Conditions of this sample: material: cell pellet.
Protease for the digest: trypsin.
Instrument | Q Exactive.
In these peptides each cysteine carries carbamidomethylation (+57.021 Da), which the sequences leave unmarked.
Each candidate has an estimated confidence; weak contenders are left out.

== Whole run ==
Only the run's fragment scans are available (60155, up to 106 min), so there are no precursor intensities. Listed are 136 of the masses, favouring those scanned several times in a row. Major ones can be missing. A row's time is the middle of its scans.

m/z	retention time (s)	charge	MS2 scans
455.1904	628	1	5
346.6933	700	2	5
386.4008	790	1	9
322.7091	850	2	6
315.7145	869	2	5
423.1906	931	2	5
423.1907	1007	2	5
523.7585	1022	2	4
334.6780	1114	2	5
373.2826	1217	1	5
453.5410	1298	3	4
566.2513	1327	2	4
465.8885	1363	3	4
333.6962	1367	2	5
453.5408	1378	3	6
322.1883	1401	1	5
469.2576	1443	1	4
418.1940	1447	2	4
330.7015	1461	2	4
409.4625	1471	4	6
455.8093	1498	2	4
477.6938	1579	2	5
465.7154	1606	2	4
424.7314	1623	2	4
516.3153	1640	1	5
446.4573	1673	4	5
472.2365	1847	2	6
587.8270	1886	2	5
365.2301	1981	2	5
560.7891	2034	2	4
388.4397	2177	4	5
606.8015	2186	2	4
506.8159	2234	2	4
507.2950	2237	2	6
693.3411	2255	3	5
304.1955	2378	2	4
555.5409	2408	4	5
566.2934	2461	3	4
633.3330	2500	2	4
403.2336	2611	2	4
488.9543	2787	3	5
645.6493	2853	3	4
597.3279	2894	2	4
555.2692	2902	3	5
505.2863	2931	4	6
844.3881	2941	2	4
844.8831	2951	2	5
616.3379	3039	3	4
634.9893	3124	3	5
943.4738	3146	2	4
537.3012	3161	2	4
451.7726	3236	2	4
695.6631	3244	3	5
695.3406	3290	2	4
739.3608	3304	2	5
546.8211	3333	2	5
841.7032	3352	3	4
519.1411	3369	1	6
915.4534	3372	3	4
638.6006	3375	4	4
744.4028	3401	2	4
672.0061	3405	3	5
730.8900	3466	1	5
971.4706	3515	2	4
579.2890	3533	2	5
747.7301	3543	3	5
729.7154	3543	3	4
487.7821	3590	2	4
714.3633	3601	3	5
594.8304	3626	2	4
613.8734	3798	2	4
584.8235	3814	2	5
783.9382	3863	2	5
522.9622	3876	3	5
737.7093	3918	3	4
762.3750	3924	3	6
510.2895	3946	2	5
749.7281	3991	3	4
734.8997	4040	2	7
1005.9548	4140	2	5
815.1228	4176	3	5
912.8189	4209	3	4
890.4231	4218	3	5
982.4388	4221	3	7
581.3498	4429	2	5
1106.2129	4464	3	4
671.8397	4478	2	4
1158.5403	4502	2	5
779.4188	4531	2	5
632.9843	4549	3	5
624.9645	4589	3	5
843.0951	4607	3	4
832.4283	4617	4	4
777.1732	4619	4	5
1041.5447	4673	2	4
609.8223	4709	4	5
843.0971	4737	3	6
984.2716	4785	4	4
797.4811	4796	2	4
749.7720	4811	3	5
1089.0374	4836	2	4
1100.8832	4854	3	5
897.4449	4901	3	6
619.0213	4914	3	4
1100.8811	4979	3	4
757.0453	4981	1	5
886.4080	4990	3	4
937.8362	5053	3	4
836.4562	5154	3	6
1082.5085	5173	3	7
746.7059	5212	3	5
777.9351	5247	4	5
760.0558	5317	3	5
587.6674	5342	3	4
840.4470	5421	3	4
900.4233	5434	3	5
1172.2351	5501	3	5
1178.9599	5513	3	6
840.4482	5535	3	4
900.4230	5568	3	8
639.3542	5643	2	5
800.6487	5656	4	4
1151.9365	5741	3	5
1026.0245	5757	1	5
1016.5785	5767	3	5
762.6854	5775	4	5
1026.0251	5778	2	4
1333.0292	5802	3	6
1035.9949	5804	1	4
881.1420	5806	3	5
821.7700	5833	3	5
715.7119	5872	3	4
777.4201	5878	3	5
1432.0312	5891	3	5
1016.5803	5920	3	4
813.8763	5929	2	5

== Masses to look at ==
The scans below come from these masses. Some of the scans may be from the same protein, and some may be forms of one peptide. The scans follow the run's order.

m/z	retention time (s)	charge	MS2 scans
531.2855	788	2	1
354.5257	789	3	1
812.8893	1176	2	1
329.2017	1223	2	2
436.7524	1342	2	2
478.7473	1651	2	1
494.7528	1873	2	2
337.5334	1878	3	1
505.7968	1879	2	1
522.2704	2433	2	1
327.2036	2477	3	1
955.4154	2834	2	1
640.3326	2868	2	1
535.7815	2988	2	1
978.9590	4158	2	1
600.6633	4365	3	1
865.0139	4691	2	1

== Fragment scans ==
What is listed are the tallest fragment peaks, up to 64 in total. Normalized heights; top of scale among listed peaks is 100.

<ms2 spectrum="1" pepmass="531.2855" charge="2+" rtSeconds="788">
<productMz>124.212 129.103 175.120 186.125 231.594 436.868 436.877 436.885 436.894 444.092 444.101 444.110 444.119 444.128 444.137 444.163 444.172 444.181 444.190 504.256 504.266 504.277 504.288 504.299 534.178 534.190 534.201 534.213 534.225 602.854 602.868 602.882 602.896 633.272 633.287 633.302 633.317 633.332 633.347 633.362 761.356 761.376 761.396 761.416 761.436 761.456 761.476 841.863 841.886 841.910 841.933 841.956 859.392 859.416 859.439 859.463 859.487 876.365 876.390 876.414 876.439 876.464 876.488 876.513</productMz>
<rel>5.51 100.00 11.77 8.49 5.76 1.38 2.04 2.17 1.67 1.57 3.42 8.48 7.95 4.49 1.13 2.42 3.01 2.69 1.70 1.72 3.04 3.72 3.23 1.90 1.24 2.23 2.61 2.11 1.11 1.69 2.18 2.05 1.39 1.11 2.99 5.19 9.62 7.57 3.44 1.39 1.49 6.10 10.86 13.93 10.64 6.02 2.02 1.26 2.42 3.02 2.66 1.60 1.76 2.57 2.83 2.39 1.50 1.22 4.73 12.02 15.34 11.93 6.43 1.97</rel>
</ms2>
Matches:
  GKDKEESLR (0.99)
Protein: Bifunctional 4-hydroxy-2-oxoglutarate aldolase/2-dehydro-3-deoxy-phosphogluconate aldolase (eda, A0AAE6M630, Treponema phagedenis)
Assigned peaks:
| m/z | ion |
|---|---|
| 876.439 | y7 |
| 761.416 | y6 |
| 175.120 | y1 |
| 633.317 | y5 |
| 186.125 | b2 |
| 504.277 | y4 |
| 859.416 | y7-NH3 |

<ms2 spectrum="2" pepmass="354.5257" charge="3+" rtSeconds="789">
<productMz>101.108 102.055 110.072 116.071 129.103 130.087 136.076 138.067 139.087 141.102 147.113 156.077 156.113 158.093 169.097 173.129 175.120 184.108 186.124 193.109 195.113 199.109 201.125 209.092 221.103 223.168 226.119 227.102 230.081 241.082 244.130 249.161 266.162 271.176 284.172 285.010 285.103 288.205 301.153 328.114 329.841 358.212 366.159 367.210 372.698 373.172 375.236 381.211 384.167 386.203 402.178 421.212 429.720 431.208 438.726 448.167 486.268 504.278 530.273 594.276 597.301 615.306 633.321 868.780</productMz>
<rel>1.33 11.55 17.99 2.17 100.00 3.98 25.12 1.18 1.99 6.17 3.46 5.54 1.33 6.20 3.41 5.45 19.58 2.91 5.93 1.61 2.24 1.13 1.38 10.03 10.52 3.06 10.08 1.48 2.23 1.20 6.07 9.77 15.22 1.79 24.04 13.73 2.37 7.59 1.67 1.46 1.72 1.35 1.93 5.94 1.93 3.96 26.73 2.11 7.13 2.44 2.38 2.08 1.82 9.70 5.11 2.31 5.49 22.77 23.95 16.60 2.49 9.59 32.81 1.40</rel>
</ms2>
The same neutral mass as scan 1, at another charge and at about the same time. Recurring here: scan 1's b2, y1, y4 and y5.
Matches:
  GKDKEESLR (0.99)
Protein: Bifunctional 4-hydroxy-2-oxoglutarate aldolase/2-dehydro-3-deoxy-phosphogluconate aldolase (eda, A0AAE6M630, Treponema phagedenis)
Assigned peaks:
| m/z | ion |
|---|---|
| 633.321 | y5 |
| 375.236 | y3 |
| 504.278 | y4 |
| 175.120 | y1 |
| 102.055 | E immonium |
| 615.306 | y5-H2O |
| 288.205 | y2 |
| 158.093 | y1-NH3 |
| 244.130 | y4-NH3^2 |
| 186.124 | b2 |
| 486.268 | y4-H2O |
| 438.726 | y7^2 |
| 373.172 | int DKE |
| 169.097 | b2-NH3 |
| 381.211 | y6^2 |
| 372.698 | y6-NH3^2 |
| 429.720 | y7-H2O^2 |
| 271.176 | y2-NH3 |
| 301.153 | b3 |
| 358.212 | y3-NH3 |
| 101.108 | K immonium |

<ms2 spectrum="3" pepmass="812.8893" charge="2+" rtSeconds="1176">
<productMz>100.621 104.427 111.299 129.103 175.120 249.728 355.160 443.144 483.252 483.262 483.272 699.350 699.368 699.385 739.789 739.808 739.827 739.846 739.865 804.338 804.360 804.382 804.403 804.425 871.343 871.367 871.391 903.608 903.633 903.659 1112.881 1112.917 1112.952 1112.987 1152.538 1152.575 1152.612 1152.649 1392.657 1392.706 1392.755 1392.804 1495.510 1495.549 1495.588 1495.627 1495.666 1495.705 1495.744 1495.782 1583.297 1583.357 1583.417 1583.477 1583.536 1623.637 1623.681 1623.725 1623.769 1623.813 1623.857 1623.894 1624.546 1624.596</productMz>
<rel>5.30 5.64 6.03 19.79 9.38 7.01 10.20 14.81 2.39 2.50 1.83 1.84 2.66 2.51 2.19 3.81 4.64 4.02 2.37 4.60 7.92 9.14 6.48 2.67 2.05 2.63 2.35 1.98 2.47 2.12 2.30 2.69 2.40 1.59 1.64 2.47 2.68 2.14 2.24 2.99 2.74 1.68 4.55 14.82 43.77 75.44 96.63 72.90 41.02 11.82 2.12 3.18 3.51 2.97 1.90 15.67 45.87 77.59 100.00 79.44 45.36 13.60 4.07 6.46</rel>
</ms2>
Matches: no reliable match

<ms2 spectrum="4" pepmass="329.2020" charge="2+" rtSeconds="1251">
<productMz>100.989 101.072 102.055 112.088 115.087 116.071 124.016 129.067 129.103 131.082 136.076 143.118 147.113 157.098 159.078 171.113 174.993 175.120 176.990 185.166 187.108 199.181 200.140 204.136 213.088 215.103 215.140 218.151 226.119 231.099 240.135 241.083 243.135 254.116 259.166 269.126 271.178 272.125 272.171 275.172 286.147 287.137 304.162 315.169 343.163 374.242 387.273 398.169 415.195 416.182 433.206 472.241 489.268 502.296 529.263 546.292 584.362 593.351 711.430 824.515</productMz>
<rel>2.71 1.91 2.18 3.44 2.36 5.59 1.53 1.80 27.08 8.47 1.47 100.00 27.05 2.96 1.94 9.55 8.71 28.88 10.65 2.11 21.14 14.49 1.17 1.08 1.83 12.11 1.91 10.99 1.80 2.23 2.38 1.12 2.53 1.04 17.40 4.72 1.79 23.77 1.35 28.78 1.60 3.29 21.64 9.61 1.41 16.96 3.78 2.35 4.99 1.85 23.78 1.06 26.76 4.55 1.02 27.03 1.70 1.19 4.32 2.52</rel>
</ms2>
Matches: no reliable match

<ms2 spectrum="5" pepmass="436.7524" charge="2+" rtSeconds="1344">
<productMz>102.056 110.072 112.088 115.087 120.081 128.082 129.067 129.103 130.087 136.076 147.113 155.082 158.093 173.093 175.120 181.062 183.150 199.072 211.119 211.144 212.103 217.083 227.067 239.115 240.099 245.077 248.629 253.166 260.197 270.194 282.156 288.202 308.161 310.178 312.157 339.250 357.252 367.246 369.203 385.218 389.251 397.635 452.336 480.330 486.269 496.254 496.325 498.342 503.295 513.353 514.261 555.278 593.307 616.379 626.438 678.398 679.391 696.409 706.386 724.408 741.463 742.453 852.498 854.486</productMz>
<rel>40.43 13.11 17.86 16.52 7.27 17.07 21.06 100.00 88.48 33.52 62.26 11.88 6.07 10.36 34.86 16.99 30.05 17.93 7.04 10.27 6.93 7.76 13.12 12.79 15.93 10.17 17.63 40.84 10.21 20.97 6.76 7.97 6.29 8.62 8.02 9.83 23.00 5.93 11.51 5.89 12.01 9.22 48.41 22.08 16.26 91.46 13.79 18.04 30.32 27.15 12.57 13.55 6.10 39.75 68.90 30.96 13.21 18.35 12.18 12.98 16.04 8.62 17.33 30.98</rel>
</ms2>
Matches:
  QQLNTIR (0.90)
Protein: Aminotransferase, class V (FUT82_01050, A0A0B7GYU1, Treponema phagedenis)
Assigned peaks:
| m/z | ion |
|---|---|
| 616.379 | y5 |
| 175.120 | y1 |
| 503.295 | y4 |
| 270.194 | y2-H2O |
| 112.088 | R-NH3 immonium |
| 486.269 | y4-NH3 |
| 240.099 | b2-NH3 |
| 239.115 | b2-H2O |
| 389.251 | y3 |
| 288.202 | y2 |
| 158.093 | y1-NH3 |
Probably mixed in: EDIRPLK/2 at m/z 435.76, with y1 147.113, b2 245.077, y2 260.197, y3 357.252, y4 513.353, b4 514.261, y5 626.438, y6 741.463

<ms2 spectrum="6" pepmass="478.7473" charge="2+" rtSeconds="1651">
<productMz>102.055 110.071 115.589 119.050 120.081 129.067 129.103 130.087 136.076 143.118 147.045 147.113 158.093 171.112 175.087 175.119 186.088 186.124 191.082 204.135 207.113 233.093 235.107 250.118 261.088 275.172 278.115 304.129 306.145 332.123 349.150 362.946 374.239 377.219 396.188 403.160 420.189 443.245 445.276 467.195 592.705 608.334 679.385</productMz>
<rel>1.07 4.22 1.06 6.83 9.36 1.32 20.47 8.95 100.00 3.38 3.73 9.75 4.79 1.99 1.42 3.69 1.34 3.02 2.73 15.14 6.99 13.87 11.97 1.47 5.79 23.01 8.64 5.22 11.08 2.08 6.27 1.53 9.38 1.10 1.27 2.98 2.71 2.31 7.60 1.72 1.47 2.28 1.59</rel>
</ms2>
Matches:
  YNAYAVAGK (0.99)
Protein: diguanylate cyclase (FUT82_03090, A0AAE6M832, Treponema phagedenis)
Assigned peaks:
| m/z | ion |
|---|---|
| 136.076 | Y immonium |
| 275.172 | y3 |
| 129.103 | y1-H2O |
| 204.135 | y2 |
| 235.107 | int AY |
| 306.145 | int AYA |
| 147.113 | y1 |
| 374.239 | y4 |
| 130.087 | y1-NH3 |
| 278.115 | b2 |
| 445.276 | y5 |
| 207.113 | int AY-CO |
| 349.150 | b3 |
| 261.088 | b2-NH3 |
| 158.093 | int NA-CO |
| 143.118 | int AV-CO |
| 186.124 | y2-H2O |
| 420.189 | int NAYA |
| 608.334 | y6 |
| 332.123 | b3-NH3 |
| 171.112 | int AV |
| 679.385 | y7 |
| 250.118 | a2 |
| 186.088 | int NA |
| 129.067 | int AG |

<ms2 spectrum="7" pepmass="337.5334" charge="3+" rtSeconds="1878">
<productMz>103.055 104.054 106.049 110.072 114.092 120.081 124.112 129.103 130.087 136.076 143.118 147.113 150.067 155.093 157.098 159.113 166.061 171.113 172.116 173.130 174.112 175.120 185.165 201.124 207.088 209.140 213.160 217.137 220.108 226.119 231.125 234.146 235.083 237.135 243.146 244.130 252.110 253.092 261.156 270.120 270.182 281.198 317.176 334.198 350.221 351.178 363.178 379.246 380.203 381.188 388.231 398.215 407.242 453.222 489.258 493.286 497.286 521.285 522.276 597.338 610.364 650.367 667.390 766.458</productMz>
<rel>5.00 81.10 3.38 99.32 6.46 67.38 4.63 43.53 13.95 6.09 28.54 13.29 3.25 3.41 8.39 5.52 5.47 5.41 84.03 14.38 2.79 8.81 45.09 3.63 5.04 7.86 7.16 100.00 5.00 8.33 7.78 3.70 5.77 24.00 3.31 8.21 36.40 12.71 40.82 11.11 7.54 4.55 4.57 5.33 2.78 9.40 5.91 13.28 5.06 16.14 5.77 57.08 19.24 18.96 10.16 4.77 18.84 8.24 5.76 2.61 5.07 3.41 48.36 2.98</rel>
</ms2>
Matches:
  MIVGLVHNK (0.99)
Protein: ATP-dependent 6-phosphofructokinase (pfkA, A0A0B7GZR3, Treponema phagedenis)
Assigned peaks:
| m/z | ion |
|---|---|
| 217.137 | a2 |
| 110.072 | H immonium |
| 104.054 | M immonium |
| 398.215 | y3 |
| 667.390 | y6 |
| 185.165 | int IV-CO |
| 129.103 | y1-H2O |
| 261.156 | y2 |
| 252.110 | int HN |
| 143.118 | int GL-CO |
| 237.135 | int VH |
| 407.242 | int GLVH |
| 497.286 | y4 |
| 381.188 | y3-NH3 |
| 130.087 | y1-NH3 |
| 147.113 | y1 |
| 351.178 | int VHN |
| 157.098 | int VG |
| 244.130 | y2-NH3 |
| 209.140 | int VH-CO |
| 270.182 | int IVG |
| 213.160 | int IV |
| 171.113 | int GL |
| 334.198 | y6^2 |
| 610.364 | y5 |
| 380.203 | y3-H2O |
| 650.367 | y6-NH3 |
| 243.146 | y2-H2O |
| 766.458 | y7 |
| 350.221 | int LVH |

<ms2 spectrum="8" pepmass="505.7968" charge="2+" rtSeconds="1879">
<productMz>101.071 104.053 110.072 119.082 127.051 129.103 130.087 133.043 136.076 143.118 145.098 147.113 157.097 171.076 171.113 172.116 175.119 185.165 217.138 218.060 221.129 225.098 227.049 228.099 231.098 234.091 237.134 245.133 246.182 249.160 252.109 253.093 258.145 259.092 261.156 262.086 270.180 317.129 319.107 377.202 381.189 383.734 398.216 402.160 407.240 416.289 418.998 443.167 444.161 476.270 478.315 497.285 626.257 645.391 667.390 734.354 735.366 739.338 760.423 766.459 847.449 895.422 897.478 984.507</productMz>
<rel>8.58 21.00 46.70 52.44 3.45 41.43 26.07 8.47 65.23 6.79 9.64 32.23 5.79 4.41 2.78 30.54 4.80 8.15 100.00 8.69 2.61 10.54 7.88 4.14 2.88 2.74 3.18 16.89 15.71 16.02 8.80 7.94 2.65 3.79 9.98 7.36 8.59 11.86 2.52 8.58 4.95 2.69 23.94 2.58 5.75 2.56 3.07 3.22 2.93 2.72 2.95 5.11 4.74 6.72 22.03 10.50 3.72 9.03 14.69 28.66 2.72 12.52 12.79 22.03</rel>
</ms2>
The same neutral mass as scan 7, in a different charge state and at about the same time. The peaks in common include scan 7's y1, y2, y3, y4, y6 and y7.
Matches:
  MIVGLVHNK (0.99)
Protein: ATP-dependent 6-phosphofructokinase (pfkA, A0A0B7GZR3, Treponema phagedenis)
Assigned peaks:
| m/z | ion |
|---|---|
| 217.138 | a2 |
| 110.072 | H immonium |
| 129.103 | y1-H2O |
| 147.113 | y1 |
| 766.459 | y7 |
| 130.087 | y1-NH3 |
| 398.216 | y3 |
| 667.390 | y6 |
| 104.053 | M immonium |
| 245.133 | b2 |
| 261.156 | y2 |
| 252.109 | int HN |
| 270.180 | int IVG |
| 143.118 | int GL-CO |
| 157.097 | int VG |
| 407.240 | int GLVH |
| 497.285 | y4 |
| 381.189 | y3-NH3 |
| 237.134 | int VH |
| 171.113 | int GL |
| 847.449 | b8-NH3 |
| 383.734 | y7^2 |
Probably mixed in: TCGVISHDSAAGIVK/3 at m/z 505.60, with y2 246.182, b2 262.086, b3 319.107, y4 416.289, y7 645.391, y8 760.423, y9 897.478, y10 984.507

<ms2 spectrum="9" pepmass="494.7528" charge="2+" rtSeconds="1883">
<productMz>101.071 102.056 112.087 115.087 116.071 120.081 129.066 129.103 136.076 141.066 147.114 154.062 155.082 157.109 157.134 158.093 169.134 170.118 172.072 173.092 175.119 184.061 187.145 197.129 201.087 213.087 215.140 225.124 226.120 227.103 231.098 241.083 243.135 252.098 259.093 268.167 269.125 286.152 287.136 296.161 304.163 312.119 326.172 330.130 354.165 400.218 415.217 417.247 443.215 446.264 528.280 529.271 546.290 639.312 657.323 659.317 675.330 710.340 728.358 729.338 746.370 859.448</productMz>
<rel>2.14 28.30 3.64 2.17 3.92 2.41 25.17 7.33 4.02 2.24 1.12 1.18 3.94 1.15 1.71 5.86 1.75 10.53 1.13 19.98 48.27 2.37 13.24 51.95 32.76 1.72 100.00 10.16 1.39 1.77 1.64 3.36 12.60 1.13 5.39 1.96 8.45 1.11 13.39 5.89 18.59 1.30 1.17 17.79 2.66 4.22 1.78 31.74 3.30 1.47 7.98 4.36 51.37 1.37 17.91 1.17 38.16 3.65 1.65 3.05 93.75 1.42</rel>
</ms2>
Matches:
  EIAEEIER (0.99)
Protein: ATP-dependent 6-phosphofructokinase (pfkA, A0A0B7GZR3, Treponema phagedenis)
Assigned peaks:
| m/z | ion |
|---|---|
| 215.140 | a2 |
| 746.370 | y6 |
| 546.290 | y4 |
| 175.119 | y1 |
| 675.330 | y5 |
| 201.087 | int AE |
| 417.247 | y3 |
| 102.056 | a1 |
| 173.092 | int AE-CO |
| 304.163 | y2 |
| 657.323 | y5-H2O |
| 330.130 | int AEE |
| 287.136 | y2-NH3 |
| 243.135 | b2 |
| 225.124 | b2-H2O |
| 528.280 | y4-H2O |
| 296.161 | b3-H2O |
| 158.093 | y1-NH3 |
| 259.093 | int EE |
| 400.218 | y3-NH3 |
| 112.087 | R-NH3 immonium |
| 241.083 | int EE-H2O |
| 443.215 | b4 |
| 729.338 | y6-NH3 |
| 415.217 | a4 |
| 728.358 | y6-H2O |
| 231.098 | int EE-CO |
| 859.448 | y7 |
| 312.119 | int AEE-H2O |
| 157.109 | y1-H2O |
| 286.152 | y2-H2O |

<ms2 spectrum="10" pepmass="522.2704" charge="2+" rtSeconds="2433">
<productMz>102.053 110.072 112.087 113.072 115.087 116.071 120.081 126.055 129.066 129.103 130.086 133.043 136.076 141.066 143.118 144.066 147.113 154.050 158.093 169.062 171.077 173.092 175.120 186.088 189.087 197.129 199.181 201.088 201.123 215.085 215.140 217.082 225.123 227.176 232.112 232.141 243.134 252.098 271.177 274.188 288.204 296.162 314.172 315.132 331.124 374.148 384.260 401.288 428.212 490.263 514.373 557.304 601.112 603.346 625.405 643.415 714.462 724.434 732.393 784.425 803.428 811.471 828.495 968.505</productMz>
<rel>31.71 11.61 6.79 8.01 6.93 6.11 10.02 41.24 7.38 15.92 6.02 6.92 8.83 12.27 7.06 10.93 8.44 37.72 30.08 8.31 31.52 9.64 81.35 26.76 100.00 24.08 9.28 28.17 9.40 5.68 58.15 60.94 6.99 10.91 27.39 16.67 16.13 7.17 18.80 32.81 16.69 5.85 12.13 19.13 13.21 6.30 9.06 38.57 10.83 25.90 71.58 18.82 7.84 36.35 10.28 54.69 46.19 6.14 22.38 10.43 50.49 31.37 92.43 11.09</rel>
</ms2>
Matches:
  CVNLPLDGR (0.90)
Protein: diguanylate cyclase (FUT82_03090, A0AAE6M832, Treponema phagedenis)
Assigned peaks:
| m/z | ion |
|---|---|
| 175.120 | y1 |
| 158.093 | y1-NH3 |
| 232.112 | a2 |
| 557.304 | y5 |
| 232.141 | y2 |
| 784.425 | y7 |
| 133.043 | a1 |
| 112.087 | R-NH3 immonium |
| 374.148 | b3 |

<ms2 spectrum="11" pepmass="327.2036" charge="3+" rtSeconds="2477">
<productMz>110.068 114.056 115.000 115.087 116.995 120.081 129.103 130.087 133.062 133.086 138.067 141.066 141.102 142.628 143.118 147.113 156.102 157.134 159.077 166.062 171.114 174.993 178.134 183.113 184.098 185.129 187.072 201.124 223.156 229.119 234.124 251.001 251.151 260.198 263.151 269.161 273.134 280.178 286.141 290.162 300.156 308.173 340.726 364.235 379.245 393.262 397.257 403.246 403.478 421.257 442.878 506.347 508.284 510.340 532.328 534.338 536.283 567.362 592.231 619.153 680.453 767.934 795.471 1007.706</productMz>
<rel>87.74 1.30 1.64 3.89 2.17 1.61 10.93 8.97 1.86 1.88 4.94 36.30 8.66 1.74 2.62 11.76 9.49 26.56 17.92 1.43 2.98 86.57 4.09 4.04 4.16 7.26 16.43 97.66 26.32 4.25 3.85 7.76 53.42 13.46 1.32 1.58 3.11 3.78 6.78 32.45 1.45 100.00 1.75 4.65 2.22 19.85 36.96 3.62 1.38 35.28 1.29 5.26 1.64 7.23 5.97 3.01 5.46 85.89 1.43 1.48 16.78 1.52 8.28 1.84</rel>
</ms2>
Matches:
  LADIGLHLK (0.99)
Protein: ATP-dependent 6-phosphofructokinase (pfkA, A0A0B7GZR3, Treponema phagedenis)
Assigned peaks:
| m/z | ion |
|---|---|
| 308.173 | int GLH |
| 567.362 | y5 |
| 397.257 | y3 |
| 421.257 | int IGLH |
| 157.134 | a2 |
| 680.453 | y6 |
| 260.198 | y2 |
| 147.113 | y1 |
| 129.103 | y1-H2O |
| 130.087 | y1-NH3 |
| 795.471 | y7 |
| 185.129 | b2 |
| 510.340 | y4 |
| 286.141 | int DIG |
| 364.235 | int LHL |
| 379.245 | y3-H2O |
| 340.726 | y6^2 |
| 300.156 | b3 |

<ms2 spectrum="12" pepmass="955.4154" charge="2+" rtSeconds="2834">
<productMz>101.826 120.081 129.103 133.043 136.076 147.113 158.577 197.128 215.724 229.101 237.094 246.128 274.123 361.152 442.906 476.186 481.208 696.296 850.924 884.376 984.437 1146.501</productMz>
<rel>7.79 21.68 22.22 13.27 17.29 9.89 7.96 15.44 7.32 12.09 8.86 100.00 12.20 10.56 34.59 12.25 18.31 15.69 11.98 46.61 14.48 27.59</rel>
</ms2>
Matches:
  CLSDMGVYVSTGSACSSK at M+1 (0.90)
Protein: Aminotransferase, class V (FUT82_01050, A0A0B7GYU1, Treponema phagedenis)
Assigned peaks:
| m/z | ion |
|---|---|
| 246.128 | a2 |
| 884.376 | y9 |
| 1146.501 | y11 |
| 129.103 | y1-H2O |
| 481.208 | y4 |
| 136.076 | Y immonium |
| 696.296 | y7 |
| 133.043 | a1 |
| 476.186 | b4 |
| 274.123 | b2 |
| 361.152 | b3 |
| 147.113 | y1 |

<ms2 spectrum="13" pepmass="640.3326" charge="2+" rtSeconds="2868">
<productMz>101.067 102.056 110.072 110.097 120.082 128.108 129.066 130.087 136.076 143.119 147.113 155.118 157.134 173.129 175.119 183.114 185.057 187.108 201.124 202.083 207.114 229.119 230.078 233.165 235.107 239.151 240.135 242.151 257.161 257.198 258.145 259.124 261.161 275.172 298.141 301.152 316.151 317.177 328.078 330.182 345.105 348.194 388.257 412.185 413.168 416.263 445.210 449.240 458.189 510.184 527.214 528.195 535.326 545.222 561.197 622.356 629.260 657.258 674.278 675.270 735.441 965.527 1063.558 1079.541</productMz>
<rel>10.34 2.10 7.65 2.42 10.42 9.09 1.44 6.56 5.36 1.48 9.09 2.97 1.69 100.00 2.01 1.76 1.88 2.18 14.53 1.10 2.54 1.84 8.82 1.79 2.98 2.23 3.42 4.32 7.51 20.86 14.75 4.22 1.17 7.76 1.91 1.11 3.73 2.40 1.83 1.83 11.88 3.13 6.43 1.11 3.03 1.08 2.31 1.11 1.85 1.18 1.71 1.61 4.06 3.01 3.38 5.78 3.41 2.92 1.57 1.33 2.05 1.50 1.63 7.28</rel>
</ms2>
Matches:
  TVDNDLSFIQK (0.99)
Protein: ATP-dependent 6-phosphofructokinase (pfkA, A0A0B7GZR3, Treponema phagedenis)
Assigned peaks:
| m/z | ion |
|---|---|
| 173.129 | a2 |
| 258.145 | y2-NH3 |
| 201.124 | b2 |
| 345.105 | int DND |
| 120.082 | F immonium |
| 147.113 | y1 |
| 230.078 | int DN |
| 275.172 | y2 |
| 257.161 | y2-H2O |
| 1079.541 | y9 |
| 130.087 | y1-NH3 |
| 388.257 | y3 |
| 622.356 | y5 |
| 242.151 | int IQ |
| 535.326 | y4 |
| 316.151 | b3 |
| 348.194 | int LSF |
| 413.168 | b4-NH3 |
| 545.222 | b5 |
| 235.107 | int SF |
| 207.114 | int SF-CO |
| 735.441 | y6 |
| 298.141 | b3-H2O |
| 458.189 | int DNDL |
| 229.119 | int DL |
| 330.182 | int LSF-H2O |
| 233.165 | int FI-CO |
| 183.114 | b2-H2O |
| 527.214 | b5-H2O |
| 528.195 | b5-NH3 |
| 261.161 | int FI |
| 412.185 | b4-H2O |
| 202.083 | int DN-CO |

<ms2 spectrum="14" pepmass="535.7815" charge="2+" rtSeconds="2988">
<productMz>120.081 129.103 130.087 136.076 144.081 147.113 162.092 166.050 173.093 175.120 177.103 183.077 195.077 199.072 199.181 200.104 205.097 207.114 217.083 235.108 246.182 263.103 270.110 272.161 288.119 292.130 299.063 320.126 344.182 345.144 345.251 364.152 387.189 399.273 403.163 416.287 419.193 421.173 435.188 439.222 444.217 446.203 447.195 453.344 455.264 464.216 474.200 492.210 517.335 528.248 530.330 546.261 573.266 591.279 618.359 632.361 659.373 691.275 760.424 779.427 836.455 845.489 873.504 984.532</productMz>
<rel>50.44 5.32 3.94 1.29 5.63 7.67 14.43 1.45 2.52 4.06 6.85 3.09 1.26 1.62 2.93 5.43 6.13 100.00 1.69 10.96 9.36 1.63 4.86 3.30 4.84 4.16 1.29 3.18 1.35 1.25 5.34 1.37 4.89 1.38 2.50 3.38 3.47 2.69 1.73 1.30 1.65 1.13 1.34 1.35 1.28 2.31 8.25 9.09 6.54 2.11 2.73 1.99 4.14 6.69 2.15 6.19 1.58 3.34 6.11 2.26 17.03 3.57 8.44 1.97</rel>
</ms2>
Matches:
  SFGFDTAVVK (0.99)
Protein: ATP-dependent 6-phosphofructokinase (pfkA, A0A0B7GZR3, Treponema phagedenis)
Assigned peaks:
| m/z | ion |
|---|---|
| 207.114 | a2 |
| 120.081 | F immonium |
| 836.455 | y8 |
| 235.108 | b2 |
| 246.182 | y2 |
| 147.113 | y1 |
| 177.103 | int FG-CO |
| 517.335 | y5 |
| 632.361 | y6 |
| 205.097 | int FG |
| 345.251 | y3 |
| 129.103 | y1-H2O |
| 387.189 | int DTAV |
| 270.110 | int DTA-H2O |
| 288.119 | int DTA |
| 292.130 | b3 |
| 130.087 | y1-NH3 |
| 416.287 | y4 |
| 272.161 | int TAV |
| 320.126 | int GFD |
| 421.173 | int GFDT |
| 173.093 | int TA |
| 779.427 | y7 |
| 435.188 | int FDTA |
| 217.083 | int DT |
| 263.103 | int FD |
| 199.072 | int DT-H2O |
| 364.152 | int FDT |

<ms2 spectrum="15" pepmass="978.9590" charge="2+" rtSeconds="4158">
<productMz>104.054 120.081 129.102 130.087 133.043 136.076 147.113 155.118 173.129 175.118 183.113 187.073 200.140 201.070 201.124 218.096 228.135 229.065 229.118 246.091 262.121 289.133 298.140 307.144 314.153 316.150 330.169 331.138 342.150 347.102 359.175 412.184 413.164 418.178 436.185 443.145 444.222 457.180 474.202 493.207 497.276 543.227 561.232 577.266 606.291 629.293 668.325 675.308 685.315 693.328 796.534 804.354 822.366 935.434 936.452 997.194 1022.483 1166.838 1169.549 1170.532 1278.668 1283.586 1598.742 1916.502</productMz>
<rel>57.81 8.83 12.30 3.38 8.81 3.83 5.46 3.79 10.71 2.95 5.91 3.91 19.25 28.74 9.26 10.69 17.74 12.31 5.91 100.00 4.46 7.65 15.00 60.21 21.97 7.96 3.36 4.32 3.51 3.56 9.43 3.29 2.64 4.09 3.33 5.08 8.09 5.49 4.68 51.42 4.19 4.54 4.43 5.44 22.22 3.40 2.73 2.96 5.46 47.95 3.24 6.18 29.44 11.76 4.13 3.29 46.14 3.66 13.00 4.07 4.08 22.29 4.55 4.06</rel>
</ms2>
Matches:
  MNIDSLNFSIESLGECK (0.99)
Protein: ATP-dependent 6-phosphofructokinase (pfkA, A0A0B7GZR3, Treponema phagedenis)
Assigned peaks:
| m/z | ion |
|---|---|
| 246.091 | b2 |
| 307.144 | y2 |
| 104.054 | M immonium |
| 493.207 | y4 |
| 693.328 | y6 |
| 1022.483 | y9 |
| 822.366 | y7 |
| 1283.586 | y11 |
| 606.291 | y5 |
| 200.140 | int NI-CO |
| 228.135 | int NI |
| 298.140 | int IDS-H2O |
| 1169.549 | y10 |
| 229.065 | b2-NH3 |
| 129.102 | y1-H2O |
| 935.434 | b8 |
| 173.129 | int SL-CO |
| 218.096 | a2 |
| 359.175 | b3 |
| 201.124 | int SL |
| 120.081 | F immonium |
| 133.043 | C(cam) immonium |
| 316.150 | int IDS |
| 289.133 | y2-H2O |
| 804.354 | y7-H2O |
| 229.118 | int ID |
| 183.113 | int SL-H2O |
| 457.180 | b4-NH3 |
| 147.113 | y1 |
| 474.202 | b4 |
| 1598.742 | y14 |
| 543.227 | b5-H2O |
| 262.121 | int NF |
| 561.232 | b5 |
| 418.178 | y3-H2O |
| 187.073 | int GE |
| 347.102 | int GEC |
| 342.150 | b3-NH3 |
| 130.087 | y1-NH3 |
| 330.169 | int SIE |
| 436.185 | y3 |
| 675.308 | y6-H2O |

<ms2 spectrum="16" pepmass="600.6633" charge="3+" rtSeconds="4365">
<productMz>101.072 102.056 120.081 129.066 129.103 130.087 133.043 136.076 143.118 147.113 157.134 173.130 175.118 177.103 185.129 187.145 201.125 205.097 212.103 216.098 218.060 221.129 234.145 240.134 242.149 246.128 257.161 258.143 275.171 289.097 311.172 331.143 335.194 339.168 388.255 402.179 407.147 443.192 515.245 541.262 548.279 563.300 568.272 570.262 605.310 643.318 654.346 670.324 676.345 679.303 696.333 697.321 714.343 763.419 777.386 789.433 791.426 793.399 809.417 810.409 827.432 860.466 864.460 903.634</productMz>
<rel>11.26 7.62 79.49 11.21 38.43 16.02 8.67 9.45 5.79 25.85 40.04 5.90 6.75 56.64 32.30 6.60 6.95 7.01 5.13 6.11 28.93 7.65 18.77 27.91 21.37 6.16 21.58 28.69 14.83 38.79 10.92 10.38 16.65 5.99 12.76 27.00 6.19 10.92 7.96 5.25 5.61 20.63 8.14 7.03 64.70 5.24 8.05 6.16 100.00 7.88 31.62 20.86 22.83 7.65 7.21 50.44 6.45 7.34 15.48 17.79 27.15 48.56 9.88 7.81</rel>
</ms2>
Matches:
  AGTENLAGIIALAGCLQK (0.99)
Protein: Aminotransferase, class V (FUT82_01050, A0A0B7GYU1, Treponema phagedenis)
Assigned peaks:
| m/z | ion |
|---|---|
| 676.345 | y6 |
| 605.310 | y5 |
| 789.433 | y7 |
| 860.466 | y8 |
| 157.134 | int LA-CO |
| 289.097 | int AGC |
| 129.103 | y1-H2O |
| 185.129 | int LA |
| 696.333 | b8-H2O |
| 218.060 | int GC |
| 258.143 | y2-NH3 |
| 827.432 | b9 |
| 402.179 | int CLQ |
| 147.113 | y1 |
| 714.343 | b8 |
| 257.161 | y2-H2O |
| 242.149 | int LQ |
| 697.321 | b8-NH3 |
| 810.409 | b9-NH3 |
| 130.087 | y1-NH3 |
| 809.417 | b9-H2O |
| 275.171 | y2 |
| 388.255 | y3 |
| 101.072 | a2 |
| 129.066 | b2 |
| 331.143 | int GCL |
| 133.043 | C(cam) immonium |
| 568.272 | b6-H2O |
| 102.056 | E immonium |
| 548.279 | y4 |
| 212.103 | b3-H2O |

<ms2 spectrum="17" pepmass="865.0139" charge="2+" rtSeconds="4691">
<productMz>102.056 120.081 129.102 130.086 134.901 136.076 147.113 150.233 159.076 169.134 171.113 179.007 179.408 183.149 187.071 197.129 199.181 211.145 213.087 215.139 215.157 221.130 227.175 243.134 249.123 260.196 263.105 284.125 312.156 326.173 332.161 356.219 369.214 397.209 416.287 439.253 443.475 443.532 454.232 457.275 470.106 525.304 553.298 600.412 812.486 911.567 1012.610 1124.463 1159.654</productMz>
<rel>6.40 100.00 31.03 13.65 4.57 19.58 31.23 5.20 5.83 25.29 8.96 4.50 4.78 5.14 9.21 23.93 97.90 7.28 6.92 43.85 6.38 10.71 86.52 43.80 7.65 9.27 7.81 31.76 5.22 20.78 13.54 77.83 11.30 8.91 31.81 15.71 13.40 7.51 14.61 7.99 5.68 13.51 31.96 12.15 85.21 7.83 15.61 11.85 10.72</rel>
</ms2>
Matches:
  ILEITFTVPDAIGVLK (0.99)
Protein: Bifunctional 4-hydroxy-2-oxoglutarate aldolase/2-dehydro-3-deoxy-phosphogluconate aldolase (eda, A0AAE6M630, Treponema phagedenis)
Assigned peaks:
| m/z | ion |
|---|---|
| 120.081 | F immonium |
| 199.181 | a2 |
| 227.175 | b2 |
| 812.486 | y8 |
| 356.219 | b3 |
| 215.139 | int IT |
| 243.134 | int LE |
| 553.298 | int PDAIGV |
| 416.287 | y4 |
| 284.125 | int PDA |
| 147.113 | y1 |
| 129.102 | y1-H2O |
| 169.134 | int VP-CO |
| 197.129 | int VP |
| 1012.610 | y10 |
| 454.232 | int PDAIG |
| 130.086 | y1-NH3 |
| 600.412 | y6 |
| 1159.654 | y11 |
| 221.130 | int TF-CO |
| 260.196 | y2 |
| 187.071 | int DA |
| 171.113 | int IG |
| 397.209 | int PDAI |
| 911.567 | y9 |
| 249.123 | int TF |
| 213.087 | int PD |
| 102.056 | E immonium |
| 159.076 | int DA-CO |
| 312.156 | int VPD |

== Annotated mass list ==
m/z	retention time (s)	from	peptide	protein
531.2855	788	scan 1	GKDKEESLR	eda
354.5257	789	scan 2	GKDKEESLR	eda
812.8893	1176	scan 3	unknown	-
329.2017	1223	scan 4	unknown	-
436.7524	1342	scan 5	QQLNTIR	Aminotransferase, class V (A0A0B7GYU1)
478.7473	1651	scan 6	YNAYAVAGK	diguanylate cyclase (A0AAE6M832)
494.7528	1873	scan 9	EIAEEIER	pfkA
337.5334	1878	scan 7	MIVGLVHNK	pfkA
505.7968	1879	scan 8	MIVGLVHNK	pfkA
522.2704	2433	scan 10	CVNLPLDGR	diguanylate cyclase (A0AAE6M832)
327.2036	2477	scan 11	LADIGLHLK	pfkA
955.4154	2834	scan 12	CLSDMGVYVSTGSACSSK at M+1	Aminotransferase, class V (A0A0B7GYU1)
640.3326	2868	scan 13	TVDNDLSFIQK	pfkA
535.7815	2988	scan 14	SFGFDTAVVK	pfkA
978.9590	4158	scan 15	MNIDSLNFSIESLGECK	pfkA
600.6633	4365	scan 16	AGTENLAGIIALAGCLQK	Aminotransferase, class V (A0A0B7GYU1)
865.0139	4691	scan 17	ILEITFTVPDAIGVLK	eda

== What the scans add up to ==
- Scans 1, 2 and 17: 2 peptides of Bifunctional 4-hydroxy-2-oxoglutarate aldolase/2-dehydro-3-deoxy-phosphogluconate aldolase (eda, A0AAE6M630, Treponema phagedenis). These scans cover residues 21-29 and 41-56 of its 210 residues.
- Scans 5, 12 and 16: 3 peptides of Aminotransferase, class V (FUT82_01050, A0A0B7GYU1, Treponema phagedenis). These scans cover residues 235-252, 315-332 and 348-354 of its 380 residues.
- Scans 6 and 10: 2 peptides of diguanylate cyclase (FUT82_03090, A0AAE6M832, Treponema phagedenis). These scans cover residues 93-101 and 302-310 of its 324 residues.
- Scans 7, 8, 9, 11, 13, 14 and 15: 6 peptides of ATP-dependent 6-phosphofructokinase (pfkA, A0A0B7GZR3, Treponema phagedenis). These scans cover residues 1-17, 189-196, 209-229, 331-339 and 395-403 of its 449 residues.